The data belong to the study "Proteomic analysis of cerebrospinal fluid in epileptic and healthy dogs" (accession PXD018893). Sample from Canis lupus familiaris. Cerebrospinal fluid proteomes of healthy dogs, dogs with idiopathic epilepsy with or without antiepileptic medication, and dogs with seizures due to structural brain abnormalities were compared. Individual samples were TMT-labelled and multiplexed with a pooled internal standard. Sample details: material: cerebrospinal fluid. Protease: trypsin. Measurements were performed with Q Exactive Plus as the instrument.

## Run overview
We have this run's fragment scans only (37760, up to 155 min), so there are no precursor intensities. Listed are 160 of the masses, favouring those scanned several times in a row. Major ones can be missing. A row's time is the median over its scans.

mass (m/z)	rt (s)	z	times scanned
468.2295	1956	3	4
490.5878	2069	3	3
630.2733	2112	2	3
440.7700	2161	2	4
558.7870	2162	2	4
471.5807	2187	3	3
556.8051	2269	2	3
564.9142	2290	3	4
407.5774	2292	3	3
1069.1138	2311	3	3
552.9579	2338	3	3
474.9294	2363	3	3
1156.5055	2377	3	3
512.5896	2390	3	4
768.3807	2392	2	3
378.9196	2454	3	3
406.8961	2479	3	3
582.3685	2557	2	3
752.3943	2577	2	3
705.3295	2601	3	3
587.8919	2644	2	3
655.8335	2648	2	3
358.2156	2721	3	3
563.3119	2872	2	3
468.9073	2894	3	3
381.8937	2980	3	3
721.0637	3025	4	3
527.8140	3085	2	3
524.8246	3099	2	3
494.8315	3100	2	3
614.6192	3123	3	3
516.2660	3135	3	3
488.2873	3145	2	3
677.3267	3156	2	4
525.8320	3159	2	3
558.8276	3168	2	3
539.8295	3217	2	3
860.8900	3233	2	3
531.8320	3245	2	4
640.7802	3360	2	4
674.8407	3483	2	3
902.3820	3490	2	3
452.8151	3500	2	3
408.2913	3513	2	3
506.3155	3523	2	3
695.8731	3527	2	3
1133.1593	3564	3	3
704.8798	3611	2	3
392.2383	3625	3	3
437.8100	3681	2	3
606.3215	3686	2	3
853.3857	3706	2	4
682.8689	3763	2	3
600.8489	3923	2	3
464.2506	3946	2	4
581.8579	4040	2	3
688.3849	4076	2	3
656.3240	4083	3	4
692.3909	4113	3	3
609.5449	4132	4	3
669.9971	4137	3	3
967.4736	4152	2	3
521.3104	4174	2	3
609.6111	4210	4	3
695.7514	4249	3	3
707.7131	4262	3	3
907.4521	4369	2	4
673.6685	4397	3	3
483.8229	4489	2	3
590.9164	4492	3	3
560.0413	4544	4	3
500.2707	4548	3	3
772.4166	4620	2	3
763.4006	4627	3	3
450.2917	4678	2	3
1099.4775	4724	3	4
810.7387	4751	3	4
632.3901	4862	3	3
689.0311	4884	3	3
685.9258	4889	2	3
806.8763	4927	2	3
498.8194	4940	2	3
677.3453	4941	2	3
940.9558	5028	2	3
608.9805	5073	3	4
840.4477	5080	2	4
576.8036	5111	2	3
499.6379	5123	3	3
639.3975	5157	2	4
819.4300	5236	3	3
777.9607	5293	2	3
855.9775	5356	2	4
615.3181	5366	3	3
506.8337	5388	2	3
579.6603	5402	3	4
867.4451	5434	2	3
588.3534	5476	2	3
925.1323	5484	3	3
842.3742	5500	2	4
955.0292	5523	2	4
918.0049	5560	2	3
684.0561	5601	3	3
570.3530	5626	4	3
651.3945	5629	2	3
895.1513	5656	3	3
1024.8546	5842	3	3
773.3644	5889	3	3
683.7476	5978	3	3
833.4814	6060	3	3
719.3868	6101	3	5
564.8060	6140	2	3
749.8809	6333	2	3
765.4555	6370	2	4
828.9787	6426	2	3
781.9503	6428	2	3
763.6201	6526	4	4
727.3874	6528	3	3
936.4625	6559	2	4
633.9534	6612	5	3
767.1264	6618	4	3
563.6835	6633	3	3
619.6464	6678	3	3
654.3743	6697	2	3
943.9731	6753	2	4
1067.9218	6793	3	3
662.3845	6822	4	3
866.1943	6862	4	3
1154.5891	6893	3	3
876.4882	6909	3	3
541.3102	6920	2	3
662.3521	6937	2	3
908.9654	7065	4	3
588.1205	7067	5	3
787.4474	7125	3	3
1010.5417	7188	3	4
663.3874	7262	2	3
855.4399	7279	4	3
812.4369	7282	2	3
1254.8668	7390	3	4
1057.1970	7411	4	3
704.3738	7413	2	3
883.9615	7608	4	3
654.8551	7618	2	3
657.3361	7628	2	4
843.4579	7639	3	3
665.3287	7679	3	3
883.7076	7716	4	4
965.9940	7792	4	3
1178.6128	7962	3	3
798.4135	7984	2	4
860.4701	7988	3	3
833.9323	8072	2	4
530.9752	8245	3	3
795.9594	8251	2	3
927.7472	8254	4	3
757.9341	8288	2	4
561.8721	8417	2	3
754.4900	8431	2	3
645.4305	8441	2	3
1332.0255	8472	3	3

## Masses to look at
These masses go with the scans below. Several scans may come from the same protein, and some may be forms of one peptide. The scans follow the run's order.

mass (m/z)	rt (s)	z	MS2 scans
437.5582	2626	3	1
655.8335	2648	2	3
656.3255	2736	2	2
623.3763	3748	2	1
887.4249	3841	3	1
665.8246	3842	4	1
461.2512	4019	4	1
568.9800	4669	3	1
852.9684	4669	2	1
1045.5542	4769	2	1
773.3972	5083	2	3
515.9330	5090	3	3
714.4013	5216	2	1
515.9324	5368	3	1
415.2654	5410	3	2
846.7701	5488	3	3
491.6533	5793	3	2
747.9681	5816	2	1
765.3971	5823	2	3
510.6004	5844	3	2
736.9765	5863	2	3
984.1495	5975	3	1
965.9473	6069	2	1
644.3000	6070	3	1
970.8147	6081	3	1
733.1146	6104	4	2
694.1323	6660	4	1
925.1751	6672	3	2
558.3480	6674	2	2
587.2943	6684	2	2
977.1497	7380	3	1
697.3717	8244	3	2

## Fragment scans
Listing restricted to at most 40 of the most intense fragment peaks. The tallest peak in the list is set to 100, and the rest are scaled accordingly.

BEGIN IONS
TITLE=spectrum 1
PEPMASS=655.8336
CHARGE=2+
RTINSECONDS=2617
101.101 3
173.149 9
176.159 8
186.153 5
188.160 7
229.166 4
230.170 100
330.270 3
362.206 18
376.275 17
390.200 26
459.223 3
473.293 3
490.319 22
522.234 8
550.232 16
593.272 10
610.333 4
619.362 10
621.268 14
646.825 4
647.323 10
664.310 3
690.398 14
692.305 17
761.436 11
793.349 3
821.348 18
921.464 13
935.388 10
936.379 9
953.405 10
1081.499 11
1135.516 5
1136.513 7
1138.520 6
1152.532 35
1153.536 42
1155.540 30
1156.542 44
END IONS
Interpretation: [+229.1629]-C[+57.0215]C[+57.0215]AAENK[+229.1629]
Confidence in the match: 0.99
What each peak is: 230.170 whole tag | 362.206 a1 | 376.275 y1 | 390.200 b1 | 473.293 y2-NH3 | 490.319 y2 | 522.234 a2 | 550.232 b2 | 593.272 a3 | 619.362 y3 | 621.268 b3 | 646.825 precursor-H2O²⁺ | 647.323 precursor-NH3²⁺ | 664.310 a4 | 690.398 y4 | 692.305 b4 | 761.436 y5 | 793.349 a5 | 821.348 b5 | 921.464 y6 | 935.388 b6

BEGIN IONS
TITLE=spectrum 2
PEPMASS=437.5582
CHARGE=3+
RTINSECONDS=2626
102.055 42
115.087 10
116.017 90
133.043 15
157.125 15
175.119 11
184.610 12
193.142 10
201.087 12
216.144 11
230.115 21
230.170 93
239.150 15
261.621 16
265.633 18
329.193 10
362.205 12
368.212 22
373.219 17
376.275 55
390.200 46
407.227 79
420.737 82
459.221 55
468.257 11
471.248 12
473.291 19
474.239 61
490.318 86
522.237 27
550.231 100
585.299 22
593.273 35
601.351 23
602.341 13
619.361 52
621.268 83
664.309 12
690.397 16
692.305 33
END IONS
Same neutral mass as scan 1, at another charge and at about the same time. Shared peaks include scan 1's b1, b2, b3, b4, y1, y2, y3 and y4.
Interpretation: [+229.1629]-C[+57.0215]C[+57.0215]AAENK[+229.1629]
Confidence in the match: 0.99
What each peak is: 102.055 immonium E | 133.043 immonium C(cam) | 201.087 AE internal | 230.170 whole tag | 362.205 a1 | 376.275 y1 | 390.200 b1 | 473.291 y2-NH3 | 490.318 y2 | 522.237 a2 | 550.231 b2 | 593.273 a3 | 601.351 y3-H2O | 619.361 y3 | 621.268 b3 | 664.309 a4 | 690.397 y4 | 692.305 b4

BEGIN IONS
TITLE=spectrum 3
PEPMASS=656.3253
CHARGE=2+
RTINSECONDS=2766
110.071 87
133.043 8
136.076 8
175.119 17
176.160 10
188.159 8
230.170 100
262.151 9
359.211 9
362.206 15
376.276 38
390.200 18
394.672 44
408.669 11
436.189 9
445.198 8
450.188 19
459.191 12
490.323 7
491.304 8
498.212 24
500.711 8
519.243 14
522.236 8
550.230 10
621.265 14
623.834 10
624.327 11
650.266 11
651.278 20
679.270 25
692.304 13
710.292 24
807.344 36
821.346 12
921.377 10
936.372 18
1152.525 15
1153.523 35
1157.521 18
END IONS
Compared with scan 2, the neutral mass is about 0.98 Da heavier. The peaks in common include that scan's b1, b2, b3, b4 and y1. Shifted by that mass: scan 2's y2 to 491.304.
Interpretation: [+229.1629]-C[+57.0215]C[+57.0215]AAEN[+0.9840]K[+229.1629]
Confidence in the match: 0.99
What each peak is: 133.043 immonium C(cam) | 230.170 whole tag | 362.206 a1 | 376.276 y1 | 390.200 b1 | 491.304 y2 | 522.236 a2 | 550.230 b2 | 621.265 b3 | 692.304 b4 | 821.346 b5 | 936.372 b6

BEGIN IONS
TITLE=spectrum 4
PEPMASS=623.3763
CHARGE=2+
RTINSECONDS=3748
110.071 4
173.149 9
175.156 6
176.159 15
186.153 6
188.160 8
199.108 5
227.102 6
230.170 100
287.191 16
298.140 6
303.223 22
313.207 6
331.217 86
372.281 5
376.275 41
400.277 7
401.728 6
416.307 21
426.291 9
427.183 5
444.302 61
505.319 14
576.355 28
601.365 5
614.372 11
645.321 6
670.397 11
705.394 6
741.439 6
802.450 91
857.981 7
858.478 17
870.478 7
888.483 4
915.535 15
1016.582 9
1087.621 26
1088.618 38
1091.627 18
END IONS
Interpretation: [+229.1629]-TLPEAEK[+229.1629]
Confidence in the match: 0.99
What each peak is: 199.108 PE-CO internal | 227.102 PE internal | 230.170 whole tag | 298.140 PEA internal | 303.223 a1 | 331.217 b1 | 376.275 y1 | 401.728 y5²⁺ | 416.307 a2 | 426.291 b2-H2O | 427.183 PEAE internal | 444.302 b2 | 505.319 y2 | 576.355 y3 | 614.372 precursor-H2O²⁺ | 670.397 b4 | 705.394 y4 | 741.439 b5 | 802.450 y5 | 870.478 b6 | 915.535 y6

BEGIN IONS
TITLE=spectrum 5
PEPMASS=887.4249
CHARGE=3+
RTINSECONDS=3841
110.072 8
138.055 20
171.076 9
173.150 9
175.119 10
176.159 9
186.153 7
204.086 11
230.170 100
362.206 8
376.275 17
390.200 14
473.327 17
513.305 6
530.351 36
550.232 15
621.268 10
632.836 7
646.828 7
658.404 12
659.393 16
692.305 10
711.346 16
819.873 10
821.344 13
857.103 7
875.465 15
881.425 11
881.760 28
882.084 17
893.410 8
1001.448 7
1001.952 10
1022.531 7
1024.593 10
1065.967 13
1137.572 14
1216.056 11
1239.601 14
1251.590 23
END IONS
Against scan 2, this peptide measures about 1349.60 Da heavier. Shared peaks include that scan's b1, b2, b3, b4 and y1.
Interpretation: [+229.1629]-C[+57.0215]C[+57.0215]AAENK[+229.1629]EGC[+57.0215]FSEEGPK[+229.1629]
Confidence in the match: 0.99
What each peak is: 230.170 whole tag | 362.206 a1 | 376.275 y1 | 390.200 b1 | 473.327 y2 | 530.351 y3 | 550.232 b2 | 621.268 b3 | 646.828 b7²⁺ | 659.393 y4 | 692.305 b4 | 711.346 b8²⁺ | 819.873 b10²⁺ | 821.344 b5 | 875.465 y6 | 881.425 precursor-H2O³⁺ | 881.760 precursor-NH3³⁺ | 893.410 b11²⁺ | 1001.448 b13²⁺ | 1001.952 b13²⁺ iso1 | 1022.531 y7 | 1065.967 b14²⁺

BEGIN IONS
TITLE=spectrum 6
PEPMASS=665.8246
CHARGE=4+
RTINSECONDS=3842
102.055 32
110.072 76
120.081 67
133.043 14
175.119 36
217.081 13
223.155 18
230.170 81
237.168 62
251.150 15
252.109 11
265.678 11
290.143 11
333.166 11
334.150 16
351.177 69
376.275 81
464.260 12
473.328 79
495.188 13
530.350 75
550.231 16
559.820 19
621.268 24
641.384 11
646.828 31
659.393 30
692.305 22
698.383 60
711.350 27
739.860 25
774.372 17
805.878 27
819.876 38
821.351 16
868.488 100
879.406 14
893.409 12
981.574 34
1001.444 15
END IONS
Same neutral mass as scan 5, at another charge and at about the same time. Recurring here: scan 5's b8²⁺, b10²⁺, b11²⁺, b13²⁺, y1, y2, y3 and y4.
Interpretation: [+229.1629]-C[+57.0215]C[+57.0215]AAENK[+229.1629]EGC[+57.0215]FSEEGPK[+229.1629]
Confidence in the match: 0.99
What each peak is: 102.055 immonium E | 120.081 immonium F | 133.043 immonium C(cam) | 217.081 SE internal | 230.170 whole tag | 237.168 y2²⁺ | 265.678 y3²⁺ | 376.275 y1 | 473.328 y2 | 530.350 y3 | 550.231 b2 | 621.268 b3 | 641.384 y4-H2O | 646.828 b7²⁺ | 659.393 y4 | 692.305 b4 | 711.350 b8²⁺ | 739.860 b9²⁺ | 819.876 b10²⁺ | 821.351 b5 | 893.409 b11²⁺ | 1001.444 b13²⁺

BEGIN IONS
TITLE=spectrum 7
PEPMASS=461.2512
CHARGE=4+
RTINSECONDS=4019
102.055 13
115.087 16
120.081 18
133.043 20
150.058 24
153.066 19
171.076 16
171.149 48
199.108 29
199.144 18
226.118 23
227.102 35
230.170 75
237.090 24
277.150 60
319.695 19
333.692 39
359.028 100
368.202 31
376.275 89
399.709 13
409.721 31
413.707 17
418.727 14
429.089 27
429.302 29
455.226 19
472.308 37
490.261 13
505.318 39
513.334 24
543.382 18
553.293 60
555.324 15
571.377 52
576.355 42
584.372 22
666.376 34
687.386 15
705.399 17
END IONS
Against scan 4, this peptide measures about 596.24 Da heavier. The peaks in common include that scan's y1, y2, y3 and y4.
Interpretation: [+229.1629]-HADLC[+57.0215]TLPEAEK[+229.1629]
Confidence in the match: 0.99
What each peak is: 102.055 immonium E | 133.043 immonium C(cam) | 230.170 whole tag | 277.150 b3²⁺ | 333.692 b4²⁺ | 376.275 y1 | 413.707 b5²⁺ | 455.226 b6-H2O²⁺ | 505.318 y2 | 553.293 b3 | 576.355 y3 | 666.376 b4 | 687.386 y4-H2O | 705.399 y4

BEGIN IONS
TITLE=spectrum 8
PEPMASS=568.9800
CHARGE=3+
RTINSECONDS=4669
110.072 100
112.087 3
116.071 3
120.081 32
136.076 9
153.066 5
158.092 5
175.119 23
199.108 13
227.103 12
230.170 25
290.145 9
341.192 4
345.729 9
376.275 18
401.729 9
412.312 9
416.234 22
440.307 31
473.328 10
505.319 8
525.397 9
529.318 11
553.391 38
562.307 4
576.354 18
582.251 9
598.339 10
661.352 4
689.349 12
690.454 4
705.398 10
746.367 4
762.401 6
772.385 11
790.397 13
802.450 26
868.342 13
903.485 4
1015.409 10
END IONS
Against scan 7, this peptide measures about 137.06 Da lighter. The peaks in common include scan 7's y1, y2, y3 and y4. Moved by the same mass: scan 7's b3 to 416.234 (b2 here), b4 to 529.318 (b3 here).
Interpretation: [+229.1629]-ADLC[+57.0215]TLPEAEK[+229.1629]
Confidence in the match: 0.99
What each peak is: 230.170 whole tag | 376.275 y1 | 401.729 y5²⁺ | 416.234 b2 | 505.319 y2 | 529.318 b3 | 576.354 y3 | 661.352 a4 | 689.349 b4 | 705.398 y4 | 762.401 a5 | 772.385 b5-H2O | 790.397 b5 | 802.450 y5 | 903.485 b6

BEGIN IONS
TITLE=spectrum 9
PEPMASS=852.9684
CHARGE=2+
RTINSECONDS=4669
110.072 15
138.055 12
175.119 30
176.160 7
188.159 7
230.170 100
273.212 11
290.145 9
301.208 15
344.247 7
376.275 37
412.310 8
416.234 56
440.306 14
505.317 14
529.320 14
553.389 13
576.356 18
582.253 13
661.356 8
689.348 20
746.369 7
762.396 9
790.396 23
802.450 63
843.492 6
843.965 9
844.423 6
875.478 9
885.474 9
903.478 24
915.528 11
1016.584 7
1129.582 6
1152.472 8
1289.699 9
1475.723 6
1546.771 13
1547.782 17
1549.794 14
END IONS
The same neutral mass as scan 8, in a different charge state and at about the same time. The peaks in common include scan 8's b3, b4, b5, b6, y1, y2, y3 and y5.
Interpretation: [+229.1629]-ADLC[+57.0215]TLPEAEK[+229.1629]
Confidence in the match: 0.99
What each peak is: 230.170 whole tag | 273.212 a1 | 301.208 b1 | 376.275 y1 | 416.234 b2 | 505.317 y2 | 529.320 b3 | 576.356 y3 | 661.356 a4 | 689.348 b4 | 762.396 a5 | 790.396 b5 | 802.450 y5 | 843.965 precursor-H2O²⁺ | 885.474 b6-H2O | 903.478 b6 | 915.528 y6 | 1016.584 y7 | 1129.582 b8 | 1289.699 y9

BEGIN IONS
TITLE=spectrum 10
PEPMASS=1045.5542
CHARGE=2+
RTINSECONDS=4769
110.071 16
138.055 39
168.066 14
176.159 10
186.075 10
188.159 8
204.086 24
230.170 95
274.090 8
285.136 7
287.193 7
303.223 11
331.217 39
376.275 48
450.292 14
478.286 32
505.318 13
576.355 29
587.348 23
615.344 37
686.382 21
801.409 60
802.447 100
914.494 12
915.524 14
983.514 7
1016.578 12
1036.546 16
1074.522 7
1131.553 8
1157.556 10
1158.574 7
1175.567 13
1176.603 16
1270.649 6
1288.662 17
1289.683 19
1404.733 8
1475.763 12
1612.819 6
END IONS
Against scan 7, the neutral mass is about 248.12 Da heavier. Shared peaks include that scan's y1, y2 and y3. Moved by the same mass: scan 7's b3 to 801.409 (b5 here), b4 to 914.494 (b6 here).
Interpretation: [+229.1629]-TFHADLC[+57.0215]TLPEAEK[+229.1629]
Confidence in the match: 0.99
What each peak is: 110.071 immonium H | 230.170 whole tag | 285.136 FH internal | 303.223 a1 | 331.217 b1 | 376.275 y1 | 450.292 a2 | 478.286 b2 | 505.318 y2 | 576.355 y3 | 587.348 a3 | 615.344 b3 | 686.382 b4 | 801.409 b5 | 802.447 y5 | 914.494 b6 | 915.524 y6 | 1016.578 y7 | 1036.546 precursor-H2O²⁺ | 1074.522 b7 | 1157.556 b8-H2O | 1175.567 b8 | 1176.603 y8 | 1270.649 b9-H2O | 1288.662 b9 | 1289.683 y9 | 1404.733 y10 | 1475.763 y11 | 1612.819 y12

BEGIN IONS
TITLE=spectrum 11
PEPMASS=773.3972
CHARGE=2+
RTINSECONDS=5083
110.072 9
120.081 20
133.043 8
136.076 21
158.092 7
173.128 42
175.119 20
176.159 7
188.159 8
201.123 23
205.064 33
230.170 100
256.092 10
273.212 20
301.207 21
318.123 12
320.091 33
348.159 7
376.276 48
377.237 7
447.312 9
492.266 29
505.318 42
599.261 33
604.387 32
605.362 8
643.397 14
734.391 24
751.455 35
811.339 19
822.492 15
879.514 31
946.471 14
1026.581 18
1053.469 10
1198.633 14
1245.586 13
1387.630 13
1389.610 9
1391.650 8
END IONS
Interpretation: TVM[+15.9949]GDFGAFVEK[+229.1629]
Confidence in the match: 0.99
What each peak is: 120.081 immonium F | 173.128 a2 | 201.123 b2 | 230.170 whole tag | 320.091 M[+15.9949]GD internal | 348.159 b3 | 376.276 y1 | 505.318 y2 | 604.387 y3 | 751.455 y4 | 822.492 y5 | 879.514 y6 | 1026.581 y7 | 1198.633 y9

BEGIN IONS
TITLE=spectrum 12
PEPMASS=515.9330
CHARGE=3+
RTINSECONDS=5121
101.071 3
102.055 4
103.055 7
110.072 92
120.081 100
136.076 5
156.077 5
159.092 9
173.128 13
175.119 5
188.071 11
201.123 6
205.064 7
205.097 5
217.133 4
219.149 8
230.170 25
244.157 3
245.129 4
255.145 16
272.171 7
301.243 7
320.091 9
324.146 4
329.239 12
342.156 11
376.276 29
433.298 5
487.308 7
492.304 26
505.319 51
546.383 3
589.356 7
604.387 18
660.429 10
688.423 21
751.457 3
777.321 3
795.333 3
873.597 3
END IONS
Same neutral mass as scan 11, in a different charge state. The peaks in common include that scan's b2, y1, y2, y3 and y4.
Interpretation: TVM[+15.9949]GDFGAFVEK[+229.1629]
Confidence in the match: 0.85
What each peak is: 102.055 immonium E | 120.081 immonium F | 173.128 a2 | 201.123 b2 | 205.064 M[+15.9949]G internal | 205.097 FG internal | 230.170 whole tag | 244.157 y2-H2O²⁺ | 320.091 M[+15.9949]GD internal | 376.276 y1 | 487.308 y2-H2O | 505.319 y2 | 604.387 y3 | 751.457 y4 | 777.321 b8-H2O | 795.333 b8

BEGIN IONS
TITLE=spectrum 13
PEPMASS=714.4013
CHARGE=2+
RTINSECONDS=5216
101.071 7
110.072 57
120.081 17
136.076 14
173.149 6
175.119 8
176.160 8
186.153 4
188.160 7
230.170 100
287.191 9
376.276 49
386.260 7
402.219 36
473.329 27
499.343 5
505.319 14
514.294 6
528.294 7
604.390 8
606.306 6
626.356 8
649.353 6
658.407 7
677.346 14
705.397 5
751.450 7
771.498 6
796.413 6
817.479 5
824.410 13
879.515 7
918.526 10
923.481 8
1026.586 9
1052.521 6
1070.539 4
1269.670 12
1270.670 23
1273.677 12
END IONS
Against scan 12, this peptide measures about 117.99 Da lighter. The peaks in common include that scan's y1, y2, y3 and y4. Moved by the same mass: that scan's b8 to 677.346 (b5 here).
Interpretation: [+229.1629]-GDFGAFVEK[+229.1629]
Confidence in the match: 0.99
What each peak is: 120.081 immonium F | 230.170 whole tag | 287.191 b1 | 376.276 y1 | 402.219 b2 | 505.319 y2 | 604.390 y3 | 606.306 b4 | 649.353 a5 | 677.346 b5 | 705.397 precursor-H2O²⁺ | 751.450 y4 | 796.413 a6 | 824.410 b6 | 879.515 y6 | 923.481 b7 | 1026.586 y7 | 1052.521 b8

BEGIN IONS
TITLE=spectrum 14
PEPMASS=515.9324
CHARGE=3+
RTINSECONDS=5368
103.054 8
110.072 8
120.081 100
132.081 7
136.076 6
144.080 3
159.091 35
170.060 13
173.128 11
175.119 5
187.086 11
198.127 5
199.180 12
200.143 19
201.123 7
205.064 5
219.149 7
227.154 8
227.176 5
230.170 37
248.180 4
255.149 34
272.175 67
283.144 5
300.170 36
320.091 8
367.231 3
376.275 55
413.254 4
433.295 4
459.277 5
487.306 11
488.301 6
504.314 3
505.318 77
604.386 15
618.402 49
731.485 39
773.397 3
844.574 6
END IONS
The same precursor as scan 12, but 4 min later. Shared peaks include that scan's b2, y1, y2 and y3.
Interpretation: TVM[+15.9949]GDFGAFVEK[+229.1629]
Confidence in the match: 0.60
What each peak is: 120.081 immonium F | 173.128 a2 | 201.123 b2 | 230.170 whole tag | 320.091 M[+15.9949]GD internal | 367.231 y4-H2O²⁺ | 376.275 y1 | 487.306 y2-H2O | 488.301 y2-NH3 | 505.318 y2 | 604.386 y3 | 773.397 precursor²⁺

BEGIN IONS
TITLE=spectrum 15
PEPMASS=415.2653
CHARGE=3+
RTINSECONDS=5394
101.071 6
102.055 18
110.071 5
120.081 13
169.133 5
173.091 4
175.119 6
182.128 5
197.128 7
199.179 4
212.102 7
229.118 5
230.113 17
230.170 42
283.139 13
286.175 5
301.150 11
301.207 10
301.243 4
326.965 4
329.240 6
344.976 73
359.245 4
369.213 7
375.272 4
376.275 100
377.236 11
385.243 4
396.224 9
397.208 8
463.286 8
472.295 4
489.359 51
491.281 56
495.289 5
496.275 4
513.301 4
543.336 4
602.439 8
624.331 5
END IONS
Interpretation: QTALVELLK[+229.1629]
Confidence in the match: 0.99
What each peak is: 101.071 a1 | 102.055 immonium E | 173.091 TA internal | 212.102 b2-H2O | 229.118 VE internal | 230.113 b2 | 230.170 whole tag | 283.139 b3-H2O | 286.175 TAL internal | 301.150 b3 | 359.245 y1-NH3 | 376.275 y1 | 385.243 TALV internal | 396.224 b4-H2O | 397.208 b4-NH3 | 489.359 y2 | 495.289 b5-H2O | 496.275 b5-NH3 | 513.301 b5 | 602.439 y3 | 624.331 b6-H2O

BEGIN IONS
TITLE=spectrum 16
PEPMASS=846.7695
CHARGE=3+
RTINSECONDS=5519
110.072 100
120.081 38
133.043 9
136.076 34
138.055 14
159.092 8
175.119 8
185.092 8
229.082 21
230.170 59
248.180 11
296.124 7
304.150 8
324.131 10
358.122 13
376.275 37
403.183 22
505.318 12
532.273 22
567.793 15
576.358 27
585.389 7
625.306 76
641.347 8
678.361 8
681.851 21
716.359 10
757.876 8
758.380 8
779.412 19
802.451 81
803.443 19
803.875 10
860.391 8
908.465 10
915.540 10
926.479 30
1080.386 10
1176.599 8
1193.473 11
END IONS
Against scan 10, this peptide measures about 448.19 Da heavier. Recurring here: scan 10's y1, y2, y3, y5 and y6. Moved by the same mass: scan 10's b1 to 779.412 (b5 here), b2 to 926.479 (b6 here).
Interpretation: [+229.1629]-AETFTFHADLC[+57.0215]TLPEAEK[+229.1629]
Confidence in the match: 0.99
What each peak is: 110.072 immonium H | 120.081 immonium F | 133.043 immonium C(cam) | 230.170 whole tag | 324.131 HAD internal | 376.275 y1 | 505.318 y2 | 532.273 b7²⁺ | 567.793 b8²⁺ | 576.358 y3 | 625.306 b9²⁺ | 678.361 b4 | 681.851 b10²⁺ | 779.412 b5 | 802.451 y5 | 908.465 b6-H2O | 915.540 y6 | 926.479 b6

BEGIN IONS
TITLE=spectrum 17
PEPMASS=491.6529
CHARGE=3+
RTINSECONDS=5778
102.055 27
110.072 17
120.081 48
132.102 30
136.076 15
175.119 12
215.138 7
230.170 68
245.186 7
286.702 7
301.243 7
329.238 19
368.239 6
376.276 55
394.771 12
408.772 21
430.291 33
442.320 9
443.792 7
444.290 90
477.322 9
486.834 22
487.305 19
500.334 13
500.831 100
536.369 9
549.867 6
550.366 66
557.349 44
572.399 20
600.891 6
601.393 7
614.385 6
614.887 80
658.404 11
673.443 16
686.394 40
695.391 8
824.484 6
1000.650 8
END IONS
Interpretation: [+229.1629]-K[+229.1629]QTALVELL
Confidence in the match: 0.99
What each peak is: 102.055 immonium E | 132.102 y1 | 230.170 whole tag | 245.186 y2 | 408.772 b3²⁺ | 444.290 b4²⁺ | 500.831 b5²⁺ | 550.366 b6²⁺ | 614.887 b7²⁺ | 1000.650 b5

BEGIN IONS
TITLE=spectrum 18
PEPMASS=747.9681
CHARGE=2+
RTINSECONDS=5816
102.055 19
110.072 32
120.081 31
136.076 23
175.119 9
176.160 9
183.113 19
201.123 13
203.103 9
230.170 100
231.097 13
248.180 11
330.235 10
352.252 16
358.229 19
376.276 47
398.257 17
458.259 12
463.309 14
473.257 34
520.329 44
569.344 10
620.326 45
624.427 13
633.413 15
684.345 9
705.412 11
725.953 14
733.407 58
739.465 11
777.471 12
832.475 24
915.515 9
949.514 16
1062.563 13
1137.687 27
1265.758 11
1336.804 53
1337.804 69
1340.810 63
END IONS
Interpretation: no confident match

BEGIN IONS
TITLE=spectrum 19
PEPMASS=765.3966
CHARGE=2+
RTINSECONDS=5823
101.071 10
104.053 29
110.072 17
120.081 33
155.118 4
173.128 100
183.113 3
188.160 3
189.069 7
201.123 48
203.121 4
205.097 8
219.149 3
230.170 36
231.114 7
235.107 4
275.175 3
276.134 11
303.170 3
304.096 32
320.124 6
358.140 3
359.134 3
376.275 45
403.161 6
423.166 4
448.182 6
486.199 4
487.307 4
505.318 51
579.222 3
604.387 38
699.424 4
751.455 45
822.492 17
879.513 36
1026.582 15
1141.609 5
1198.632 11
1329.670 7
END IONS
Relative to scan 12, this peptide measures about 16.00 Da lighter. Shared peaks include scan 12's b2, y1, y2, y3 and y4.
Interpretation: TVMGDFGAFVEK[+229.1629]
Confidence in the match: 0.99
What each peak is: 104.053 immonium M | 120.081 immonium F | 173.128 a2 | 183.113 b2-H2O | 189.069 MG internal | 201.123 b2 | 205.097 FG internal | 230.170 whole tag | 276.134 FGA internal | 304.096 MGD internal | 320.124 GDF internal | 376.275 y1 | 403.161 VMGD internal | 486.199 b5-H2O | 487.307 y2-H2O | 505.318 y2 | 604.387 y3 | 751.455 y4 | 822.492 y5 | 879.513 y6 | 1026.582 y7 | 1141.609 y8 | 1198.632 y9 | 1329.670 y10

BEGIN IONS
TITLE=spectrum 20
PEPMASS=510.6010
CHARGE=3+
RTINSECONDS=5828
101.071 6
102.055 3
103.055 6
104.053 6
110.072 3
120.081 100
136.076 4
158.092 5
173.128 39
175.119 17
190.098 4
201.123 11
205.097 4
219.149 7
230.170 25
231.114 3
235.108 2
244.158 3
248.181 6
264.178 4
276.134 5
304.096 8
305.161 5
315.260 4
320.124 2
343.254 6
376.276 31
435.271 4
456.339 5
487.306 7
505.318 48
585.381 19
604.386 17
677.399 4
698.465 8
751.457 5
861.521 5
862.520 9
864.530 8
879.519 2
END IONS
The same neutral mass as scan 19, in a different charge state and at about the same time. Shared peaks include that scan's b2, y1, y2, y3, y4 and y6.
Interpretation: TVMGDFGAFVEK[+229.1629]
Confidence in the match: 0.99
What each peak is: 102.055 immonium E | 104.053 immonium M | 120.081 immonium F | 173.128 a2 | 201.123 b2 | 205.097 FG internal | 230.170 whole tag | 244.158 y2-H2O²⁺ | 276.134 FGA internal | 304.096 MGD internal | 320.124 GDF internal | 376.276 y1 | 487.306 y2-H2O | 505.318 y2 | 604.386 y3 | 751.457 y4 | 879.519 y6

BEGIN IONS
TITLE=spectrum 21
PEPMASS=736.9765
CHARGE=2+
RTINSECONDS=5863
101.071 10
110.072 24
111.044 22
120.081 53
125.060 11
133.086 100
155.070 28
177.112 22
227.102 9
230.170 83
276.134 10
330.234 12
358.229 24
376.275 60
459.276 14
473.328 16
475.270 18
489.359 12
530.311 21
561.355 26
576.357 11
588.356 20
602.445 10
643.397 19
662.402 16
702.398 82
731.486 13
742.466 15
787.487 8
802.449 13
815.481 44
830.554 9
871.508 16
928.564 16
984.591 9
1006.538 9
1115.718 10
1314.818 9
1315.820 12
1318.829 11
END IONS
Compared with scan 15, the neutral mass is about 229.16 Da heavier. The peaks in common include that scan's y1, y2 and y3. Moved by the same mass: that scan's b2 to 459.276, b3 to 530.311, b5 to 742.466.
Interpretation: [+229.1629]-QTALVELLK[+229.1629]
Confidence in the match: 0.99
What each peak is: 101.071 immonium Q | 230.170 whole tag | 330.234 a1 | 358.229 b1 | 376.275 y1 | 459.276 b2 | 489.359 y2 | 530.311 b3 | 602.445 y3 | 643.397 b4 | 731.486 y4 | 742.466 b5 | 830.554 y5 | 871.508 b6 | 984.591 b7 | 1115.718 y8
Further peaks fit a co-eluting peptide: [+229.1629]-SSALNIIFQTDQTGQK[+229.1629] (3+, m/z 737.08): 475.270 b3 | 561.355 y3 | 588.356 b4 | 662.402 y4 | 702.398 b5 | 815.481 b6 | 928.564 b7 | 1006.538 y7

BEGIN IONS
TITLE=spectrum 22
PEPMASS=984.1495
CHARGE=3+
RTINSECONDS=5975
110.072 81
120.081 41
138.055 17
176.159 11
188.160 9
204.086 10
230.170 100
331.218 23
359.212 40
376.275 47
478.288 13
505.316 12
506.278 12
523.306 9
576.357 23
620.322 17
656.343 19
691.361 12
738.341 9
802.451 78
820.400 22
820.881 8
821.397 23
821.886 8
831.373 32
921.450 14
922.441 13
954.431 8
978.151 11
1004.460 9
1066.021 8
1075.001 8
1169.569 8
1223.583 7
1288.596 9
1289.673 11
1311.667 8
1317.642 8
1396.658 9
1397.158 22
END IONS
Against scan 16, the neutral mass is about 412.14 Da heavier. Recurring here: that scan's y1, y2, y3 and y5. Moved by the same mass, divided by the ion's charge: that scan's b9²⁺ to 831.373 (b12²⁺ here).
Interpretation: [+229.1629]-EFNAETFTFHADLC[+57.0215]TLPEAEK[+229.1629] with a sodium ion in place of a proton (+21.982 Da) (unlocalised)
Confidence in the match: 0.90
What each peak is: 110.072 immonium H | 120.081 immonium F | 230.170 whole tag | 331.218 a1 | 359.212 b1 | 376.275 y1 | 478.288 a2 | 505.316 y2 | 506.278 b2 | 576.357 y3 | 620.322 b3 | 691.361 b4 | 802.451 y5 | 820.400 b5 | 821.397 b5 iso1 | 831.373 b12²⁺ | 921.450 b6 | 978.151 precursor-H2O³⁺ | 1066.021 y16²⁺ | 1075.001 b16²⁺ | 1169.569 b8

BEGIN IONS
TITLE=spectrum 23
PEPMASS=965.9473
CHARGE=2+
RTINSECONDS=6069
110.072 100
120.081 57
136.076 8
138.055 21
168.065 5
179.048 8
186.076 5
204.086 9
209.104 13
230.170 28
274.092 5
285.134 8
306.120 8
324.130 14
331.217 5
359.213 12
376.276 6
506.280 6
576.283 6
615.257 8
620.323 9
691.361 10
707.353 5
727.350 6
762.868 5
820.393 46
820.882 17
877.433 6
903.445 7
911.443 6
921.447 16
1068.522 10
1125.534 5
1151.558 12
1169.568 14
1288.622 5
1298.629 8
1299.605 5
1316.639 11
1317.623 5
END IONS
Interpretation: [+229.1629]-EFNAETFTFHADIC[+57.0215]
Confidence in the match: 0.50
Other possibilities: [+229.1629]-EFNAETFTFHADLC[+57.0215] (confidence 0.50)
I/L variants: identical fragment masses.
What each peak is, assuming the first: 110.072 immonium H | 120.081 immonium F | 179.048 y1 | 209.104 HA internal | 230.170 whole tag | 285.134 FH internal | 324.130 HAD internal | 331.217 a1 | 359.213 b1 | 506.280 b2 | 615.257 y5 | 620.323 b3 | 691.361 b4 | 727.350 b10²⁺ | 762.868 b11²⁺ | 903.445 b6-H2O | 921.447 b6 | 1068.522 b7 | 1151.558 b8-H2O | 1169.568 b8 | 1298.629 b9-H2O | 1299.605 b9-NH3 | 1316.639 b9

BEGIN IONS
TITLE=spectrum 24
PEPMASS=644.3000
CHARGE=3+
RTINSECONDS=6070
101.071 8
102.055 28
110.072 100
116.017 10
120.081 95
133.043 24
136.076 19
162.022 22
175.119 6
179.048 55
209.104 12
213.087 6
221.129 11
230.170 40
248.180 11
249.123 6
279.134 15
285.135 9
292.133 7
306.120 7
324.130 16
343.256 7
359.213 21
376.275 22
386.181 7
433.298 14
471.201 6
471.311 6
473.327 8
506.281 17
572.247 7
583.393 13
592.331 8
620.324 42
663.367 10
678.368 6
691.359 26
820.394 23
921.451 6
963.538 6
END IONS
Interpretation: [+229.1629]-EFNAETFTFHADIC[+57.0215]
Confidence in the match: 0.50
Other possibilities: [+229.1629]-EFNAETFTFHADLC[+57.0215] (confidence 0.50)
I/L variants: identical fragment masses.
What each peak is, assuming the first: 102.055 immonium E | 110.072 immonium H | 120.081 immonium F | 133.043 immonium C(cam) | 179.048 y1 | 209.104 HA internal | 221.129 TF-CO internal | 230.170 whole tag | 249.123 TF internal | 285.135 FH internal | 292.133 y2 | 324.130 HAD internal | 359.213 b1 | 386.181 TFH internal | 471.201 FHAD internal | 506.281 b2 | 592.331 a3 | 620.324 b3 | 663.367 a4 | 691.359 b4 | 921.451 b6

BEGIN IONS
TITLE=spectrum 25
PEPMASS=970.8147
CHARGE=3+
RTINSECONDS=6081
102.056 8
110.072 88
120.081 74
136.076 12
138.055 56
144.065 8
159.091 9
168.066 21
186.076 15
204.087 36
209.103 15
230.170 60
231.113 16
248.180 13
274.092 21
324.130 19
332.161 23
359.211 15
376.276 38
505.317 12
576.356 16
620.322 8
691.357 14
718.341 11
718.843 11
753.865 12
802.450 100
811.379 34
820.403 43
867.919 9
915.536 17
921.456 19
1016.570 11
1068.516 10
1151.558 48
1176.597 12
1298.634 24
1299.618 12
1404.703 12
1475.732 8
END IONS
Against scan 22, this peptide measures about 40.00 Da lighter. Shared peaks include scan 22's b3, b4, b5, b6, y1, y2, y3 and y5. Shifted by that mass, divided by the ion's charge: scan 22's b12²⁺ to 811.379.
Interpretation: [+229.1629]-EFNAETFT[-18.0106]FHADLC[+57.0215]TLPEAEK[+229.1629]
Confidence in the match: 0.85
What each peak is: 102.056 immonium E | 110.072 immonium H | 120.081 immonium F | 209.103 HA internal | 230.170 whole tag | 231.113 FT[-18.0106] internal | 324.130 HAD internal | 332.161 TFT[-18.0106] internal | 359.211 b1 | 376.276 y1 | 505.317 y2 | 576.356 y3 | 620.322 b3 | 691.357 b4 | 718.341 b10²⁺ | 718.843 b10²⁺ iso1 | 753.865 b11²⁺ | 802.450 y5 | 811.379 b12²⁺ | 820.403 b5 | 867.919 b13²⁺ | 915.536 y6 | 921.456 b6 | 1016.570 y7 | 1068.516 b7 | 1151.558 b8 | 1176.597 y8 | 1298.634 b9 | 1404.703 y10

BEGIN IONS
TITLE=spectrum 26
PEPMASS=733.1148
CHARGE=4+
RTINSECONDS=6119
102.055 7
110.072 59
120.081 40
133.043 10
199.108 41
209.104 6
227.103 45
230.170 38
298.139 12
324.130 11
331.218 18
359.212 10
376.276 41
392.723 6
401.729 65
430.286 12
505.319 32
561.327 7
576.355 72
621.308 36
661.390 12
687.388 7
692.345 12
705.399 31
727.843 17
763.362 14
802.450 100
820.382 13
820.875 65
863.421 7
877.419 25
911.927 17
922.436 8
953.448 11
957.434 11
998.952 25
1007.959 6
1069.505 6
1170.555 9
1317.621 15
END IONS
Relative to scan 25, the neutral mass is about 19.01 Da heavier. The peaks in common include that scan's b1, y1, y2, y3 and y5. Shifted by that mass, divided by the ion's charge: that scan's b8 to 1170.555, b9 to 1317.621, b10²⁺ to 727.843, b11²⁺ to 763.362, b12²⁺ to 820.875.
Interpretation: [+229.1629]-EFN[+0.9840]AETFTFHADLC[+57.0215]TLPEAEK[+229.1629]
Confidence in the match: 0.98
What each peak is: 102.055 immonium E | 110.072 immonium H | 120.081 immonium F | 133.043 immonium C(cam) | 199.108 PE-CO internal | 209.104 HA internal | 227.103 PE internal | 230.170 whole tag | 298.139 PEA internal | 324.130 HAD internal | 331.218 a1 | 359.212 b1 | 376.276 y1 | 392.723 y5-H2O²⁺ | 401.729 y5²⁺ | 505.319 y2 | 576.355 y3 | 621.308 b3 | 687.388 y4-H2O | 692.345 b4 | 705.399 y4 | 727.843 b10²⁺ | 763.362 b11²⁺ | 802.450 y5 | 820.875 b12²⁺ | 877.419 b13²⁺ | 922.436 b6 | 957.434 b14²⁺ | 998.952 b15-H2O²⁺ | 1007.959 b15²⁺ | 1069.505 b7 | 1170.555 b8 | 1317.621 b9

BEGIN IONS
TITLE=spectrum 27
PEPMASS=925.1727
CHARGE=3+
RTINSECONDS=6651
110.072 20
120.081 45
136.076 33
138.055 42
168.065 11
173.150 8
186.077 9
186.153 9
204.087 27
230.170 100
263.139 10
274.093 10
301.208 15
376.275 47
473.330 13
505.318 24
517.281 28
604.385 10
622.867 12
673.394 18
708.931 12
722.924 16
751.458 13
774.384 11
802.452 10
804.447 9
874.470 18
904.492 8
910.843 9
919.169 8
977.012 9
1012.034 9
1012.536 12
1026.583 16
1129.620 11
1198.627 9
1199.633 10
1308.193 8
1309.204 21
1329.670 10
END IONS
Against scan 20, the neutral mass is about 1243.72 Da heavier. The peaks in common include scan 20's y1, y2, y3 and y4.
Interpretation: [+229.1629]-ATDEQLK[+229.1629]TVMGDFGAFVEK[+229.1629]
Confidence in the match: 0.99
What each peak is: 120.081 immonium F | 230.170 whole tag | 301.208 b1 | 376.275 y1 | 505.318 y2 | 517.281 b3 | 604.385 y3 | 622.867 b7²⁺ | 673.394 b8²⁺ | 722.924 b9²⁺ | 751.458 y4 | 774.384 b5 | 874.470 b12²⁺ | 919.169 precursor-H2O³⁺ | 1012.034 b15²⁺ | 1012.536 b15²⁺ iso1 | 1026.583 y7 | 1198.627 y9 | 1199.633 b18²⁺ | 1329.670 y10

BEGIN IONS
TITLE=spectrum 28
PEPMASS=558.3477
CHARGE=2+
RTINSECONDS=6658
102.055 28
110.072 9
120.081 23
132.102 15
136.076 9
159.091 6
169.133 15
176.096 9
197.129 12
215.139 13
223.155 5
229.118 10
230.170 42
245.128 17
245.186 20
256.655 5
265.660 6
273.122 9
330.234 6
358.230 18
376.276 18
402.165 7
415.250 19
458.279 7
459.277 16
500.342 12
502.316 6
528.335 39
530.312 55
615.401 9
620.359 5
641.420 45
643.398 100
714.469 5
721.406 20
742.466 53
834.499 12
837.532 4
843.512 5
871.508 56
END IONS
Against scan 17, this peptide measures about 357.26 Da lighter. Shared peaks include scan 17's y1 and y2. Moved by the same mass: scan 17's b5 to 643.398 (b4 here).
Interpretation: [+229.1629]-QTALVELL
Confidence in the match: 0.99
What each peak is: 102.055 immonium E | 132.102 y1 | 229.118 VE internal | 230.170 whole tag | 245.186 y2 | 330.234 a1 | 358.230 b1 | 459.277 b2 | 502.316 a3 | 530.312 b3 | 615.401 a4 | 643.398 b4 | 714.469 a5 | 742.466 b5 | 843.512 a6 | 871.508 b6

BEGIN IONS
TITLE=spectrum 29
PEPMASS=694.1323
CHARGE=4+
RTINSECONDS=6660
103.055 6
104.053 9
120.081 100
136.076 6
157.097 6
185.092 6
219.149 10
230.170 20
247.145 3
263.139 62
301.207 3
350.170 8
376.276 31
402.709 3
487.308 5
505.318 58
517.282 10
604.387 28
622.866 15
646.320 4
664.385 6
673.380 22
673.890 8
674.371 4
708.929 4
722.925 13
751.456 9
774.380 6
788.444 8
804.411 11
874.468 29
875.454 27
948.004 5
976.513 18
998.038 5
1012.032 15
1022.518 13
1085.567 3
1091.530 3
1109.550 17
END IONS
The same neutral mass as scan 27, at another charge and at about the same time. Shared peaks include scan 27's b7²⁺, b9²⁺, b12²⁺, b15²⁺, y1, y2, y3 and y4.
Interpretation: [+229.1629]-ATDEQLK[+229.1629]TVMGDFGAFVEK[+229.1629]
Confidence in the match: 0.99
What each peak is: 104.053 immonium M | 120.081 immonium F | 219.149 FV-CO internal | 230.170 whole tag | 247.145 FV internal | 301.207 b1 | 376.276 y1 | 487.308 y2-H2O | 505.318 y2 | 517.282 b3 | 604.387 y3 | 622.866 b7²⁺ | 646.320 b4 | 664.385 b8-H2O²⁺ | 722.925 b9²⁺ | 751.456 y4 | 774.380 b5 | 788.444 b10²⁺ | 874.468 b12²⁺ | 948.004 b13²⁺ | 976.513 b14²⁺ | 1012.032 b15²⁺ | 1085.567 b16²⁺

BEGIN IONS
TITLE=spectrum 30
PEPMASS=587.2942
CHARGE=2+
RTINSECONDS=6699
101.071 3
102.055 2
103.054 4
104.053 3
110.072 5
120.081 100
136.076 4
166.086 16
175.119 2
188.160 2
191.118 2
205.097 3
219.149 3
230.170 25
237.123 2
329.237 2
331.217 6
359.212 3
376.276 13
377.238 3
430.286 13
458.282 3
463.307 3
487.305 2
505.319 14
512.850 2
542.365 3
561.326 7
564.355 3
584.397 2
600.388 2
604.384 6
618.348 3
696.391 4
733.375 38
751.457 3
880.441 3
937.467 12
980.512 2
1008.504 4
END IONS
Interpretation: [+229.1629]-TVMGDFGAF
Confidence in the match: 0.99
What each peak is: 104.053 immonium M | 120.081 immonium F | 166.086 y1 | 205.097 FG internal | 230.170 whole tag | 237.123 y2 | 331.217 b1 | 430.286 b2 | 561.326 b3 | 618.348 b4 | 733.375 b5 | 880.441 b6 | 937.467 b7 | 980.512 a8 | 1008.504 b8

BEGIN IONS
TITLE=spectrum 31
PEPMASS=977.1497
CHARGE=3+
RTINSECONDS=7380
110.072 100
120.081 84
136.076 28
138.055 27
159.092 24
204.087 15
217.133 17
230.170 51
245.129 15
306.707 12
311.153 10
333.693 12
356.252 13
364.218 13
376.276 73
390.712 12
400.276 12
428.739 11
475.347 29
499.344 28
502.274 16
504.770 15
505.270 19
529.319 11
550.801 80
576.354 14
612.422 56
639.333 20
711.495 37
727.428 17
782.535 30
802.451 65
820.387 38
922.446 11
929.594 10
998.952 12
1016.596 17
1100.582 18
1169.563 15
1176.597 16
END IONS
Interpretation: [+229.1629]-EFNAETFTFHADLC[+57.0215]TLPEAEK[+229.1629] via the M+1 peak
Confidence in the match: 0.40
Other possibilities: [+229.1629]-EFN[+0.9840]AETFTFHADLC[+57.0215]TLPEAEK[+229.1629] (confidence 0.15)
The 1 Da shift has two readings: isotope or deamidation.
What each peak is, assuming the first: 110.072 immonium H | 120.081 immonium F | 230.170 whole tag | 376.276 y1 | 576.354 y3 | 802.451 y5 | 820.387 b12²⁺ | 922.446 y14-NH3²⁺ | 998.952 b15-NH3²⁺ | 1016.596 y7 | 1169.563 b8 | 1176.597 y8

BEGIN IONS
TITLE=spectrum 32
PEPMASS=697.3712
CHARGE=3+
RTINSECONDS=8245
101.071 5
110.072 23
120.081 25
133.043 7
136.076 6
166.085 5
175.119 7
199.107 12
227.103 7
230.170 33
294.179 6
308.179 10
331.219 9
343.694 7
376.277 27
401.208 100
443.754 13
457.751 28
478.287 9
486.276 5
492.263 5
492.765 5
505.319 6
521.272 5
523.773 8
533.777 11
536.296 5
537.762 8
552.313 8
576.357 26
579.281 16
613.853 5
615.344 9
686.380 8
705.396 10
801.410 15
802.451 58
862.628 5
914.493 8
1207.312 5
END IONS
The same neutral mass as scan 10, in a different charge state, but 58 min later. The peaks in common include scan 10's b3, b4, b5, b6, y1, y2, y3 and y5.
Interpretation: [+229.1629]-TFHADLC[+57.0215]TLPEAEK[+229.1629]
Confidence in the match: 0.99
What each peak is: 110.072 immonium H | 120.081 immonium F | 133.043 immonium C(cam) | 199.107 PE-CO internal | 227.103 PE internal | 230.170 whole tag | 308.179 b3²⁺ | 331.219 b1 | 343.694 b4²⁺ | 376.277 y1 | 401.208 b5²⁺ | 457.751 b6²⁺ | 478.287 b2 | 505.319 y2 | 537.762 b7²⁺ | 576.357 y3 | 579.281 b8-H2O²⁺ | 615.344 b3 | 686.380 b4 | 705.396 y4 | 801.410 b5 | 802.451 y5 | 914.493 b6

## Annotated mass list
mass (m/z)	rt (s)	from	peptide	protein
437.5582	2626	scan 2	[+229.1629]-C[+57.0215]C[+57.0215]AAENK[+229.1629]	ALB
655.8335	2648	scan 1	[+229.1629]-C[+57.0215]C[+57.0215]AAENK[+229.1629]	ALB
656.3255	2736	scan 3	[+229.1629]-C[+57.0215]C[+57.0215]AAEN[+0.9840]K[+229.1629]	ALB
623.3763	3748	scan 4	[+229.1629]-TLPEAEK[+229.1629]	ALB
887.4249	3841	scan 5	[+229.1629]-C[+57.0215]C[+57.0215]AAENK[+229.1629]EGC[+57.0215]FSEEGPK[+229.1629]	ALB
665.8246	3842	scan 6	[+229.1629]-C[+57.0215]C[+57.0215]AAENK[+229.1629]EGC[+57.0215]FSEEGPK[+229.1629]	ALB
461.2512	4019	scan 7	[+229.1629]-HADLC[+57.0215]TLPEAEK[+229.1629]	ALB
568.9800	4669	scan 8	[+229.1629]-ADLC[+57.0215]TLPEAEK[+229.1629]	ALB
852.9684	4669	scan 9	[+229.1629]-ADLC[+57.0215]TLPEAEK[+229.1629]	ALB
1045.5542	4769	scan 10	[+229.1629]-TFHADLC[+57.0215]TLPEAEK[+229.1629]	ALB
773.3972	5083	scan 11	TVM[+15.9949]GDFGAFVEK[+229.1629]	ALB
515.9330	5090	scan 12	TVM[+15.9949]GDFGAFVEK[+229.1629]	ALB
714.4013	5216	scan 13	[+229.1629]-GDFGAFVEK[+229.1629]	ALB
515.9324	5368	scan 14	TVM[+15.9949]GDFGAFVEK[+229.1629] (uncertain)	ALB, if the peptide is right
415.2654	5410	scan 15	QTALVELLK[+229.1629]	ALB
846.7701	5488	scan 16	[+229.1629]-AETFTFHADLC[+57.0215]TLPEAEK[+229.1629]	ALB
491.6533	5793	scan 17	[+229.1629]-K[+229.1629]QTALVELL	ALB
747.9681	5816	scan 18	unlabelled	-
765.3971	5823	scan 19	TVMGDFGAFVEK[+229.1629]	ALB
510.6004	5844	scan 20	TVMGDFGAFVEK[+229.1629]	ALB
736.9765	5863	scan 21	[+229.1629]-QTALVELLK[+229.1629]	ALB
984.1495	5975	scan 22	[+229.1629]-EFNAETFTFHADLC[+57.0215]TLPEAEK[+229.1629] plus a sodium ion in place of a proton (+21.982 Da), site not determined	ALB
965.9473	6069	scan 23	[+229.1629]-EFNAETFTFHADIC[+57.0215] (I or L uncertain)	ALB
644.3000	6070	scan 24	[+229.1629]-EFNAETFTFHADIC[+57.0215] (I or L uncertain)	ALB
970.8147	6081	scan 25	[+229.1629]-EFNAETFT[-18.0106]FHADLC[+57.0215]TLPEAEK[+229.1629]	ALB
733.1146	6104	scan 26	[+229.1629]-EFN[+0.9840]AETFTFHADLC[+57.0215]TLPEAEK[+229.1629]	ALB
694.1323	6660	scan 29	[+229.1629]-ATDEQLK[+229.1629]TVMGDFGAFVEK[+229.1629]	ALB
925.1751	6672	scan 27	[+229.1629]-ATDEQLK[+229.1629]TVMGDFGAFVEK[+229.1629]	ALB
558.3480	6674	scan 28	[+229.1629]-QTALVELL	ALB
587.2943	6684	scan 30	[+229.1629]-TVMGDFGAF	ALB
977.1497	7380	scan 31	[+229.1629]-EFNAETFTFHADLC[+57.0215]TLPEAEK[+229.1629] via the M+1 peak (only a guess)	ALB, if the peptide is right
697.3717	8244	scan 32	[+229.1629]-TFHADLC[+57.0215]TLPEAEK[+229.1629]	ALB

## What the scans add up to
- Scans 1, 2, 3, 4, 5, 6, 7, 8, 9, 10, 11, 12, 13, 15, 16, 17, 19, 20, 21, 22, 23, 24, 25, 26, 27, 28, 29, 30 and 32: 16 peptides of Albumin (ALB, P49822). These scans cover residues 525-545, 549-558 and 563-598 of its 608 residues. Scans 14 and 31 may belong here too.